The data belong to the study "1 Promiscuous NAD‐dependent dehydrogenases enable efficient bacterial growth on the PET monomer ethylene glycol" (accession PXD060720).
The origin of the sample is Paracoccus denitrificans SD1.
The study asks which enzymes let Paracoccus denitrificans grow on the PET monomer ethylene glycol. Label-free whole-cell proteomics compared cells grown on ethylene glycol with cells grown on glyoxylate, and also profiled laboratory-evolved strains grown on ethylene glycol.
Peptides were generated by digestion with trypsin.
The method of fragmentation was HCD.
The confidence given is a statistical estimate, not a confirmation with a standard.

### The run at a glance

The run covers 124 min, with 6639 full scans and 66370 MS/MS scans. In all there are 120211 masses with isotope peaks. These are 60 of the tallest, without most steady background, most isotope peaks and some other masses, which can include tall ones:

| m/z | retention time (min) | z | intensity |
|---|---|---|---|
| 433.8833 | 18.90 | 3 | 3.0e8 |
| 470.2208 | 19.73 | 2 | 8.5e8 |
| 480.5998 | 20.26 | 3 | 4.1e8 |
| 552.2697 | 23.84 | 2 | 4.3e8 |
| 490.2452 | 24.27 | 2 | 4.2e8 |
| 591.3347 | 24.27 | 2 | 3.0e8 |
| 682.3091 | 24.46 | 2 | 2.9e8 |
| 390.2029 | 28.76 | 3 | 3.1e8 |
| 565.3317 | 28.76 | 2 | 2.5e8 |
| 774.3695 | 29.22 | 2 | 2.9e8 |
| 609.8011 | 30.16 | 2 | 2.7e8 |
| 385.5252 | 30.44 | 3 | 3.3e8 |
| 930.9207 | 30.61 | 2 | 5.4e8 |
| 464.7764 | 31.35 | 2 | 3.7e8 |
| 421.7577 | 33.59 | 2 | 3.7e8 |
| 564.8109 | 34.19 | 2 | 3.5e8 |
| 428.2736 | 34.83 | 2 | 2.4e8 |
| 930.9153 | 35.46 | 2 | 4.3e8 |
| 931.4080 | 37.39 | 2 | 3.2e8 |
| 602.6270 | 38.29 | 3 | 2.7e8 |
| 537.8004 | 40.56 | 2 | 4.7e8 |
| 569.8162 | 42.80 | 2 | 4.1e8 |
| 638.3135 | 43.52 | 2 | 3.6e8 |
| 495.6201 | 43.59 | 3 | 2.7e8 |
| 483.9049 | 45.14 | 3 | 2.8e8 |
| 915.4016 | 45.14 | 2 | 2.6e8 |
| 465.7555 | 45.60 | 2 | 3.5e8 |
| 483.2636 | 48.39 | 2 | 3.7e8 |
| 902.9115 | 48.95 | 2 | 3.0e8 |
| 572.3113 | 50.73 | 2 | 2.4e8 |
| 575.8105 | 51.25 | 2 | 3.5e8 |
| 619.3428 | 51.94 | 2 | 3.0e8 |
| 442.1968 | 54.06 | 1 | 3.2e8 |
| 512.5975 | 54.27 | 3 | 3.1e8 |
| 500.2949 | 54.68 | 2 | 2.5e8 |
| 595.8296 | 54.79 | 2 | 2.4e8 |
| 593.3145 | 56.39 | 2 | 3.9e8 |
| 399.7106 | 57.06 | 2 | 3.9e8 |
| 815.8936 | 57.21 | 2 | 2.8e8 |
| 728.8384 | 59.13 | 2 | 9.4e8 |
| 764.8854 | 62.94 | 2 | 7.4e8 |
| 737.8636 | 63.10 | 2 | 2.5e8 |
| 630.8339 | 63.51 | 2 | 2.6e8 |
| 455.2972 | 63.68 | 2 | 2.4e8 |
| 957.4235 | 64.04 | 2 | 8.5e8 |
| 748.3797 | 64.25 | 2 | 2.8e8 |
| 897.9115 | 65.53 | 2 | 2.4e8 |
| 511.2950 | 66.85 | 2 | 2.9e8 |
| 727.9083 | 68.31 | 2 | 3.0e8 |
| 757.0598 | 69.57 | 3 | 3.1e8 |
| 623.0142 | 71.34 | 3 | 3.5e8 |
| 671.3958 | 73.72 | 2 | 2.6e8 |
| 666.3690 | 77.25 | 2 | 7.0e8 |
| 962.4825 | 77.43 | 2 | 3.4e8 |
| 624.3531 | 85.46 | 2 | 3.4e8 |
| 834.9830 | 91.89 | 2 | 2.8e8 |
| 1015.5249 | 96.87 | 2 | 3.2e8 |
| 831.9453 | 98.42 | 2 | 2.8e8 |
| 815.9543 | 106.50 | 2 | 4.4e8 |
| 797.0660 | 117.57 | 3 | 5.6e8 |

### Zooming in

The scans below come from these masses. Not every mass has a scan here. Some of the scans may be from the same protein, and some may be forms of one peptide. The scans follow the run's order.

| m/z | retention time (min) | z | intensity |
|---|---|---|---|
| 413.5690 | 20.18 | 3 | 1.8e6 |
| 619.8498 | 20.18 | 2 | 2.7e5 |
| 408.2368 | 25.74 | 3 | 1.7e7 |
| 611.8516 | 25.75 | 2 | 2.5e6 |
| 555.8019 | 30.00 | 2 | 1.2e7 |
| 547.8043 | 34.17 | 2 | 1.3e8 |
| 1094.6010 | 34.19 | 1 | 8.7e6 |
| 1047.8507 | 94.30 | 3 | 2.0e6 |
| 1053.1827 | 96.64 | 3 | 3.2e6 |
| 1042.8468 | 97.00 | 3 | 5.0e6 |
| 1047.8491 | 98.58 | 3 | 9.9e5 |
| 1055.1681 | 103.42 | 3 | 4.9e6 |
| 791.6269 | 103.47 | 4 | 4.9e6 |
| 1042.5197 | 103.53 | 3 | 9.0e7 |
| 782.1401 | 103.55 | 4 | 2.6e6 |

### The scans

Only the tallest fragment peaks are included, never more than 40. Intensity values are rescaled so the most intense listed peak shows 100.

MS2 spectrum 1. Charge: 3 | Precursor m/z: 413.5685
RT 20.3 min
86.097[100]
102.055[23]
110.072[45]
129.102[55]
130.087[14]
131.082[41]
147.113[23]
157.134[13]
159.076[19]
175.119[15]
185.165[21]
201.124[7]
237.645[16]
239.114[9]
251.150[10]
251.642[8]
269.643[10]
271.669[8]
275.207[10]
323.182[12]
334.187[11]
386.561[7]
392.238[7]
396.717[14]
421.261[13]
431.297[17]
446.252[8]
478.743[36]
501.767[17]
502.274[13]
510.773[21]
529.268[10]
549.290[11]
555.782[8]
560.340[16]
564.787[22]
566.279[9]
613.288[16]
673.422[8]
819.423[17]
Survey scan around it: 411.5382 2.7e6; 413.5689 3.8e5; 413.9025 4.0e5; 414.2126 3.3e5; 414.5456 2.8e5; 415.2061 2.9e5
Candidates: {"M[Oxidation]LHPALEGVKK": "very high"}
Annotated peaks: 86.10 (L/I immonium) | 102.06 (E immonium) | 110.07 (H immonium) | 129.10 (y1-H2O) | 130.09 (y1-NH3) | 147.11 (y1) | 271.67 (y5-H2O²⁺) | 275.21 (y2) | 334.19 (b3-CH4SO) | 392.24 (prec-CH4SO³⁺) | 421.26 (y8²⁺) | 431.30 (y4) | 502.27 (b5-CH4SO) | 560.34 (y5) | 566.28 (b5) | 673.42 (y6)

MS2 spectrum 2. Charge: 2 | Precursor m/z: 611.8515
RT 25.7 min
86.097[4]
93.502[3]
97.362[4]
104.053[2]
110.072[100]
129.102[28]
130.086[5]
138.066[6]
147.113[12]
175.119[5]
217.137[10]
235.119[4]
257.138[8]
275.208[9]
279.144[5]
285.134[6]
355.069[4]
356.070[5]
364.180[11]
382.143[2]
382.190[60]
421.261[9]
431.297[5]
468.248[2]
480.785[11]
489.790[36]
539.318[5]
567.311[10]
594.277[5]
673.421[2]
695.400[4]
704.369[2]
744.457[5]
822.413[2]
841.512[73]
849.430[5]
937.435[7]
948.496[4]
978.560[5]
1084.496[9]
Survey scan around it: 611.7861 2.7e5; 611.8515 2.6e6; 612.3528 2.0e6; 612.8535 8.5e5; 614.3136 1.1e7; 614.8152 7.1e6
Relative to scan 1, this peptide measures about 16.00 Da lighter. Recurring here: that scan's y1, y2, y4, y6 and y8²⁺.
Candidates: {"MLHPALEGVKK": "very high"}
Annotated peaks: 86.10 (L/I immonium) | 104.05 (M immonium) | 110.07 (H immonium) | 129.10 (y1-H2O) | 130.09 (y1-NH3) | 147.11 (y1) | 217.14 (a2) | 235.12 (HP internal) | 275.21 (y2) | 364.18 (b3-H2O) | 382.19 (b3) | 421.26 (y8²⁺) | 431.30 (y4) | 468.25 (PALEG internal) | 480.79 (y9-H2O²⁺) | 489.79 (y9²⁺) | 567.31 (PALEGV internal) | 673.42 (y6) | 744.46 (y7) | 841.51 (y8) | 849.43 (b8) | 948.50 (b9)

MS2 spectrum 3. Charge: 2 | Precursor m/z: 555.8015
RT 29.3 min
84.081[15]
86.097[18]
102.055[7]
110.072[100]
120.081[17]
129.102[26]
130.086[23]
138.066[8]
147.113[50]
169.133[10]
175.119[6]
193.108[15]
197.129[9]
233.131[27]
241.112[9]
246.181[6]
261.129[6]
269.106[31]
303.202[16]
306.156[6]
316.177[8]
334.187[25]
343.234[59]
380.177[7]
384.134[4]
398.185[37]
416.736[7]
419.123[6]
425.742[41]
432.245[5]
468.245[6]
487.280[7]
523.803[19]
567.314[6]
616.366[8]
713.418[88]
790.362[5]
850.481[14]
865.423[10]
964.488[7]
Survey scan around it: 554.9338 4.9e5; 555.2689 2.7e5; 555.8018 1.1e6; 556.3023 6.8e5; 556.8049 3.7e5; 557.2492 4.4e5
Relative to scan 1, the neutral mass is about 128.10 Da lighter. The peaks in common include scan 1's y1. Moved by the same mass: that scan's y4 to 303.20 (y3 here), y5 to 432.25 (y4 here).
Candidates: {"M[Oxidation]LHPALEGVK": "very high"}
Annotated peaks: 84.08 (K-NH3 immonium) | 86.10 (L/I immonium) | 102.06 (E immonium) | 110.07 (H immonium) | 129.10 (y1-H2O) | 130.09 (y1-NH3) | 147.11 (y1) | 197.13 (b2-CH4SO) | 233.13 (a2) | 246.18 (y2) | 261.13 (b2) | 303.20 (y3) | 306.16 (HPA internal) | 334.19 (b3-CH4SO) | 380.18 (b3-H2O) | 398.19 (b3) | 416.74 (y8-H2O²⁺) | 425.74 (y8²⁺) | 432.25 (y4) | 468.25 (PALEG internal) | 523.80 (prec-CH4SO²⁺) | 567.31 (PALEGV internal) | 616.37 (y6) | 713.42 (y7) | 850.48 (y8) | 865.42 (b8) | 964.49 (b9)

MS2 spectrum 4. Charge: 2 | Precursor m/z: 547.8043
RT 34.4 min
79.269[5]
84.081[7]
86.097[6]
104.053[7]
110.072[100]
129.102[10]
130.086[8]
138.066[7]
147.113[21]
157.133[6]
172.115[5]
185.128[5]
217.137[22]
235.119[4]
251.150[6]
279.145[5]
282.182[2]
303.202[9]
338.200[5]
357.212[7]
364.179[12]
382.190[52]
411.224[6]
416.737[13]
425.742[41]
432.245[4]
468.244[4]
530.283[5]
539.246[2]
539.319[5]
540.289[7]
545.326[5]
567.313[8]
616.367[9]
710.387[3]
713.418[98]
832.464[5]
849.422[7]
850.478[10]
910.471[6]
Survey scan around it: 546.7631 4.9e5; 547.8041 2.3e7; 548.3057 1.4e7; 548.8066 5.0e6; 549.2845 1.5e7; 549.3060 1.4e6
Compared with scan 3, this peptide measures about 15.99 Da lighter. The peaks in common include that scan's y1, y3, y4, y6, y7, y8 and y8²⁺. Shifted by that mass: that scan's b3 to 382.19, b8 to 849.42.
Candidates: {"MLHPALEGVK": "very high"}
Annotated peaks: 84.08 (K-NH3 immonium) | 86.10 (L/I immonium) | 104.05 (M immonium) | 110.07 (H immonium) | 129.10 (y1-H2O) | 130.09 (y1-NH3) | 147.11 (y1) | 157.13 (AL-CO internal) | 185.13 (AL internal) | 217.14 (a2) | 235.12 (HP internal) | 251.15 (LH internal) | 282.18 (PAL internal) | 303.20 (y3) | 357.21 (y7²⁺) | 364.18 (b3-H2O) | 382.19 (b3) | 411.22 (PALE internal) | 416.74 (y8-H2O²⁺) | 425.74 (y8²⁺) | 432.25 (y4) | 468.24 (PALEG internal) | 545.33 (y5) | 567.31 (PALEGV internal) | 616.37 (y6) | 713.42 (y7) | 832.46 (y8-H2O) | 849.42 (b8) | 850.48 (y8)

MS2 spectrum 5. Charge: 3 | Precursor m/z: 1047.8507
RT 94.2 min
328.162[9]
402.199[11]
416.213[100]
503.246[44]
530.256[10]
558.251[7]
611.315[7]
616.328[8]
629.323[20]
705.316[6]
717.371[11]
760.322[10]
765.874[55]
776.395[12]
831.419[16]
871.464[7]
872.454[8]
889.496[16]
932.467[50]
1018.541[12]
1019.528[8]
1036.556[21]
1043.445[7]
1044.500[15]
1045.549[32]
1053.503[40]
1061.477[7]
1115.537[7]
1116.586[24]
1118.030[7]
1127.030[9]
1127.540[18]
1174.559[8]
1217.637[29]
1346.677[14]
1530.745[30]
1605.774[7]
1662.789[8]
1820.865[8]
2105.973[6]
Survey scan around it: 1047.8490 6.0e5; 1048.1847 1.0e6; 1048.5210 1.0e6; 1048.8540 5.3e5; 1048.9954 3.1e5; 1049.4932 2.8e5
Candidates: {"TTQAQVFLFPSTGTGGW[Oxidation]ETAITNTLSPGDK": "moderate"}
Annotated peaks: 328.16 (QAQ internal) | 402.20 (b4) | 416.21 (y4) | 503.25 (y5) | 530.26 (b5) | 611.32 (b6-H2O) | 616.33 (y6) | 629.32 (b6) | 717.37 (y7) | 765.87 (y14-H2O²⁺) | 776.40 (b7) | 831.42 (y8) | 871.46 (b8-H2O) | 872.45 (b8-NH3) | 932.47 (y9) | 1018.54 (b9-H2O) | 1019.53 (b9-NH3) | 1036.56 (b9) | 1044.50 (y21-H2O²⁺) | 1045.55 (y10) | 1053.50 (y21²⁺) | 1116.59 (y11) | 1118.03 (y22-H2O²⁺) | 1127.03 (y22²⁺) | 1127.54 (y22²⁺ iso1) | 1174.56 (y23-H2O²⁺) | 1217.64 (y12) | 1346.68 (y13) | 1530.75 (y14-H2O) | 1605.77 (y15) | 1662.79 (y16) | 1820.87 (y18) | 2105.97 (y21)

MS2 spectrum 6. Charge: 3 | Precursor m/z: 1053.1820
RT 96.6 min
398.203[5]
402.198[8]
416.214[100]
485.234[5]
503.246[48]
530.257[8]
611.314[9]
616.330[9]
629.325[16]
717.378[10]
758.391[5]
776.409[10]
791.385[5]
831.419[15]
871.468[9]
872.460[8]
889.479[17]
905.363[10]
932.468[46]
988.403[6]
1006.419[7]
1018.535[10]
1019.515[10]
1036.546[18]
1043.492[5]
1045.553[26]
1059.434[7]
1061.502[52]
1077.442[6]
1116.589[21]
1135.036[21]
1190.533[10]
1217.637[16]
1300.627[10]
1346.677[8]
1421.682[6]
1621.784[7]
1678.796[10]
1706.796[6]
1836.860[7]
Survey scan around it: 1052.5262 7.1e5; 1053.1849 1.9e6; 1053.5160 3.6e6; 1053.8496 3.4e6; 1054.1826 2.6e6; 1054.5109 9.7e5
Candidates: {"TTQAQVFLFPSTGTGGW[Dioxidation]ETAITNTLSPGDK": "high"}
Annotated peaks: 398.20 (y4-H2O) | 402.20 (b4) | 416.21 (y4) | 485.23 (y5-H2O) | 503.25 (y5) | 530.26 (b5) | 611.31 (b6-H2O) | 616.33 (y6) | 629.33 (b6) | 717.38 (y7) | 831.42 (y8) | 871.47 (b8-H2O) | 889.48 (b8) | 932.47 (y9) | 1018.54 (b9-H2O) | 1019.52 (b9-NH3) | 1036.55 (b9) | 1045.55 (y10) | 1061.50 (y21²⁺) | 1116.59 (y11) | 1135.04 (y22²⁺) | 1217.64 (y12) | 1346.68 (y13) | 1621.78 (y15) | 1678.80 (y16) | 1836.86 (y18)

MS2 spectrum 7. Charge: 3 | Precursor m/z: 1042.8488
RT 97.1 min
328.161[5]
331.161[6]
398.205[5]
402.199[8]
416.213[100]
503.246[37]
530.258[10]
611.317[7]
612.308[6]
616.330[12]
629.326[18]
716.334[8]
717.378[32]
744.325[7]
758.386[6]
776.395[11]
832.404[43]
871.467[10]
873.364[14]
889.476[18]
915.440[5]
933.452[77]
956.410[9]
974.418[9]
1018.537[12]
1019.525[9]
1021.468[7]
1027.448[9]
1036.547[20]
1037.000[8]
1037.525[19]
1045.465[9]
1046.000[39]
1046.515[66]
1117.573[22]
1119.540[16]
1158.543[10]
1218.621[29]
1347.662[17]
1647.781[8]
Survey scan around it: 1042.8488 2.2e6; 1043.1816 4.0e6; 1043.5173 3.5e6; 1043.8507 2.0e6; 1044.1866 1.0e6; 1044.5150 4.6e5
Relative to scan 6, the neutral mass is about 31.00 Da lighter. The peaks in common include that scan's b5, b6, b8, b9, y4, y5, y6 and y7. Moved by the same mass, divided by the ion's charge: that scan's y16 to 1647.78, y21²⁺ to 1046.00, y22²⁺ to 1119.54.
Candidates: {"TTQAQVFLFPSTGTGGWETAITN[Deamidated]TLSPGDK": "very high"}
Annotated peaks: 328.16 (QAQ internal) | 331.16 (b3) | 398.21 (y4-H2O) | 402.20 (b4) | 416.21 (y4) | 503.25 (y5) | 530.26 (b5) | 611.32 (b6-H2O) | 616.33 (y6) | 629.33 (b6) | 717.38 (y7) | 758.39 (b7-H2O) | 776.40 (b7) | 832.40 (y8) | 871.47 (b8-H2O) | 889.48 (b8) | 915.44 (y9-H2O) | 933.45 (y9) | 1018.54 (b9-H2O) | 1019.53 (b9-NH3) | 1036.55 (b9) | 1037.00 (y21-H2O²⁺) | 1046.00 (y21²⁺) | 1117.57 (y11) | 1119.54 (y22²⁺) | 1218.62 (y12) | 1347.66 (y13) | 1647.78 (y16)

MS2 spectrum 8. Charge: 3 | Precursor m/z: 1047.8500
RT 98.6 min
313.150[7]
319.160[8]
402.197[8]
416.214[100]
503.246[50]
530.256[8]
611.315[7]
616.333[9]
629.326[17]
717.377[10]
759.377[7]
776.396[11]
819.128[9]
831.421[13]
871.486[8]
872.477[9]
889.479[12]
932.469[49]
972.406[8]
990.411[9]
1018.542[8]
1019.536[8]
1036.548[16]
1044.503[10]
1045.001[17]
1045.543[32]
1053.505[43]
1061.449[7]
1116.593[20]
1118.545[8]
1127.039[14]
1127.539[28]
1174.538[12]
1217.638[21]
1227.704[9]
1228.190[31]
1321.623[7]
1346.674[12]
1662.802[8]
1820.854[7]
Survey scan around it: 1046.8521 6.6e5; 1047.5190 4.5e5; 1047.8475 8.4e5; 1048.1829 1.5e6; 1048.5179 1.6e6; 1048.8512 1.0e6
Compared with scan 7, this peptide measures about 15.00 Da heavier. Recurring here: that scan's b6, b7, b8, b9, y4, y5, y6 and y7. Shifted by that mass, divided by the ion's charge: scan 7's y16 to 1662.80, y21²⁺ to 1053.51, y22²⁺ to 1127.04.
Candidates: {"TTQAQVFLFPSTGTGGW[Oxidation]ETAITNTLSPGDK": "moderate"}
Annotated peaks: 313.15 (b3-H2O) | 319.16 (y3) | 402.20 (b4) | 416.21 (y4) | 503.25 (y5) | 530.26 (b5) | 611.32 (b6-H2O) | 616.33 (y6) | 629.33 (b6) | 717.38 (y7) | 776.40 (b7) | 831.42 (y8) | 889.48 (b8) | 932.47 (y9) | 1018.54 (b9-H2O) | 1036.55 (b9) | 1044.50 (y21-H2O²⁺) | 1045.00 (y21-NH3²⁺) | 1045.54 (y10) | 1053.51 (y21²⁺) | 1116.59 (y11) | 1127.04 (y22²⁺) | 1127.54 (y22²⁺ iso1) | 1217.64 (y12) | 1346.67 (y13) | 1662.80 (y16) | 1820.85 (y18)

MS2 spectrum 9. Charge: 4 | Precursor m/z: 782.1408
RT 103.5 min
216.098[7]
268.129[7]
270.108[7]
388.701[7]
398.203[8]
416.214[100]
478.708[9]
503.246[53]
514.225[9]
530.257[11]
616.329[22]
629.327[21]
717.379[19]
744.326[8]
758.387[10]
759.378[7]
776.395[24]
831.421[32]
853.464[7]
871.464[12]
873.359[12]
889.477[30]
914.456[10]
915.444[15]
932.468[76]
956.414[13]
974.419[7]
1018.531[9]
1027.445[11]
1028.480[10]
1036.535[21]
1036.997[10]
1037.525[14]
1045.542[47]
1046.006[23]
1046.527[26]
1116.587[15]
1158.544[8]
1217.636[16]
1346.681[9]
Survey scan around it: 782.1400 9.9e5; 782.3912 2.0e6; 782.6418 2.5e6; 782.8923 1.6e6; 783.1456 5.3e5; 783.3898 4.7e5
Relative to scan 7, this peptide measures about 0.99 Da lighter. Recurring here: scan 7's b6, b7, b8, b9, y4, y5, y6 and y7. Shifted by that mass: scan 7's y8 to 831.42, y9 to 932.47, y11 to 1116.59, y12 to 1217.64, y13 to 1346.68.
Candidates: {"TTQAQVFLFPSTGTGGWETAITNTLSPGDK": "very high"}
Annotated peaks: 216.10 (TN internal) | 270.11 (PGD internal) | 398.20 (y4-H2O) | 416.21 (y4) | 503.25 (y5) | 530.26 (b5) | 616.33 (y6) | 629.33 (b6) | 717.38 (y7) | 758.39 (b7-H2O) | 776.40 (b7) | 831.42 (y8) | 871.46 (b8-H2O) | 889.48 (b8) | 914.46 (y9-H2O) | 915.44 (y9-NH3) | 932.47 (y9) | 1018.53 (b9-H2O) | 1036.54 (b9) | 1037.00 (y21-NH3²⁺) | 1045.54 (y10) | 1116.59 (y11) | 1217.64 (y12) | 1346.68 (y13)

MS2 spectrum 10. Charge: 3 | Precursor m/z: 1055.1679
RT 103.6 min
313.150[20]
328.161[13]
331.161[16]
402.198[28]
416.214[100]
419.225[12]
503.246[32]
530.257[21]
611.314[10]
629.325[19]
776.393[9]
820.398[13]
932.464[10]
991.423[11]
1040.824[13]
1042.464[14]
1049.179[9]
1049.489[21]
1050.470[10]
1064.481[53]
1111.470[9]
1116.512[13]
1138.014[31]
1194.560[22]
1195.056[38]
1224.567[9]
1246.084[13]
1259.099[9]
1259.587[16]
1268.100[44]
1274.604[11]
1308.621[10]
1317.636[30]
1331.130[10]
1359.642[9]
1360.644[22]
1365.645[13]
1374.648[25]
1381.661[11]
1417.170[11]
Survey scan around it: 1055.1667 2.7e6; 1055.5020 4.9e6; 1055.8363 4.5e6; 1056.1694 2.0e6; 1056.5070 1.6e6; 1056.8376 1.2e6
Candidates: {"TTQAQVFLFPSTGTGGWETAITNTLSPGDK with a calcium ion in place of two protons (+37.947 Da); the site is not settled": "low"}
Annotated peaks: 313.15 (b3-H2O) | 328.16 (QAQ internal) | 331.16 (b3) | 402.20 (b4) | 416.21 (y4) | 503.25 (y5) | 530.26 (b5) | 611.31 (b6-H2O) | 629.33 (b6) | 776.39 (b7) | 932.46 (y9) | 1049.49 (prec-NH3³⁺) | 1064.48 (y21²⁺) | 1138.01 (y22²⁺) | 1194.56 (y23²⁺) | 1195.06 (y23²⁺ iso1) | 1259.59 (y24-NH3²⁺) | 1268.10 (y24²⁺) | 1308.62 (y25-H2O²⁺) | 1381.66 (y26²⁺) | 1417.17 (y27²⁺)

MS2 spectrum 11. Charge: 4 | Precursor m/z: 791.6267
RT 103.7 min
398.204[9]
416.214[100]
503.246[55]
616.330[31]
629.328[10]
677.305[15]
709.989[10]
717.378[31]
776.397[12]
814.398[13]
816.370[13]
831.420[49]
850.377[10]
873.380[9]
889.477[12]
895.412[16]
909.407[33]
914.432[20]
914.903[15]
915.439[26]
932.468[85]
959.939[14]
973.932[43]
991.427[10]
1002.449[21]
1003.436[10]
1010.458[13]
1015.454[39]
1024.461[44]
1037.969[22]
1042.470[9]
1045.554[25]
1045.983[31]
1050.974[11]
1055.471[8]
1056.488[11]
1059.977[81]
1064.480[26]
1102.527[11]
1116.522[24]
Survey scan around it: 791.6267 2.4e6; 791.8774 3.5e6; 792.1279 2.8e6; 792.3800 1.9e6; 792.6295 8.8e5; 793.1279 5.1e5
Candidates: {"TTQAQVFLFPSTGTGGWETAITNTLSPGDK with a calcium ion in place of two protons (+37.947 Da) (unlocalised)": "low"}
Annotated peaks: 398.20 (y4-H2O) | 416.21 (y4) | 503.25 (y5) | 616.33 (y6) | 629.33 (b6) | 717.38 (y7) | 776.40 (b7) | 814.40 (y8-NH3) | 831.42 (y8) | 889.48 (b8) | 915.44 (y9-NH3) | 932.47 (y9) | 1045.55 (y10) | 1055.47 (y21-H2O²⁺) | 1064.48 (y21²⁺)

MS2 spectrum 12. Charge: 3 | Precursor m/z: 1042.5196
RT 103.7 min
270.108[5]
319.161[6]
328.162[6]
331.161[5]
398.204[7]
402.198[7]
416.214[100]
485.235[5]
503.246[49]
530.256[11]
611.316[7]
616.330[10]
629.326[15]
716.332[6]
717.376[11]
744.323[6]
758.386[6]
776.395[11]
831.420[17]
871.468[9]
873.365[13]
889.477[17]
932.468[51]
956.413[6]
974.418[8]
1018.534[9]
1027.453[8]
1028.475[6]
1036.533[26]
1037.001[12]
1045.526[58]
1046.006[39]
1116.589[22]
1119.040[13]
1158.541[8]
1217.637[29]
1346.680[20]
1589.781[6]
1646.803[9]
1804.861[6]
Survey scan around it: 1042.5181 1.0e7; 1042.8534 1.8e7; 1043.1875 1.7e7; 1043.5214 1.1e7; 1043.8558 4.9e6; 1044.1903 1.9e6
The same neutral mass as scan 9, in a different charge state and at about the same time. Shared peaks include that scan's y5, y6, y7, y8, y9, y11, y12 and y13.
Candidates: {"TTQAQVFLFPSTGTGGWETAITNTLSPGDK": "very high"}
Annotated peaks: 270.11 (PGD internal) | 319.16 (y3) | 328.16 (QAQ internal) | 331.16 (b3) | 398.20 (y4-H2O) | 402.20 (b4) | 416.21 (y4) | 485.24 (y5-H2O) | 503.25 (y5) | 530.26 (b5) | 611.32 (b6-H2O) | 616.33 (y6) | 629.33 (b6) | 717.38 (y7) | 758.39 (b7-H2O) | 776.40 (b7) | 831.42 (y8) | 871.47 (b8-H2O) | 889.48 (b8) | 932.47 (y9) | 1018.53 (b9-H2O) | 1037.00 (y21-NH3²⁺) | 1116.59 (y11) | 1119.04 (y22²⁺) | 1217.64 (y12) | 1346.68 (y13) | 1589.78 (y15) | 1646.80 (y16) | 1804.86 (y18)

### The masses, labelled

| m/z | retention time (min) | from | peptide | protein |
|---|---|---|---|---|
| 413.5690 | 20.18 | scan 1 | M[Oxidation]LHPALEGVKK | bhcA |
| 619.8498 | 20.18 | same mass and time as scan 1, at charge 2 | M[Oxidation]LHPALEGVKK | bhcA |
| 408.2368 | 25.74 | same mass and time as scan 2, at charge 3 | MLHPALEGVKK | bhcA |
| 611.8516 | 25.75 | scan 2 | MLHPALEGVKK | bhcA |
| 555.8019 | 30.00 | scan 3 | M[Oxidation]LHPALEGVK | bhcA |
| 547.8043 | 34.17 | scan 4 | MLHPALEGVK | bhcA |
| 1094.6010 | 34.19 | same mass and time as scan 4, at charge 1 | MLHPALEGVK | bhcA |
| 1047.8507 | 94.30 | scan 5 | TTQAQVFLFPSTGTGGW[Oxidation]ETAITNTLSPGDK (uncertain) | bhcA, if the peptide is right |
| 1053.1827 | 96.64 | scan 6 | TTQAQVFLFPSTGTGGW[Dioxidation]ETAITNTLSPGDK | bhcA |
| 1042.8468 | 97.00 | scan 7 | TTQAQVFLFPSTGTGGWETAITN[Deamidated]TLSPGDK | bhcA |
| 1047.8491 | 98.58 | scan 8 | TTQAQVFLFPSTGTGGW[Oxidation]ETAITNTLSPGDK (uncertain) | bhcA, if the peptide is right |
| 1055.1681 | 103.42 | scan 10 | TTQAQVFLFPSTGTGGWETAITNTLSPGDK + a calcium ion in place of two protons (+37.947 Da) (site open) (only a guess) | bhcA, if the peptide is right |
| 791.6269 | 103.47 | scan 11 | TTQAQVFLFPSTGTGGWETAITNTLSPGDK with a calcium ion in place of two protons (+37.947 Da); the site is not settled (only a guess) | bhcA, if the peptide is right |
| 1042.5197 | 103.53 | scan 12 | TTQAQVFLFPSTGTGGWETAITNTLSPGDK | bhcA |
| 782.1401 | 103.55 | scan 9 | TTQAQVFLFPSTGTGGWETAITNTLSPGDK | bhcA |

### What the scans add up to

- Scans 1, 2, 3, 4, 6, 7, 9 and 12: 3 peptides of L-aspartate--glyoxylate aminotransferase (bhcA, A1B8Z3). These scans cover residues 38-48 and 52-81 of its 396 residues. Scans 5, 8, 10 and 11 may belong here too.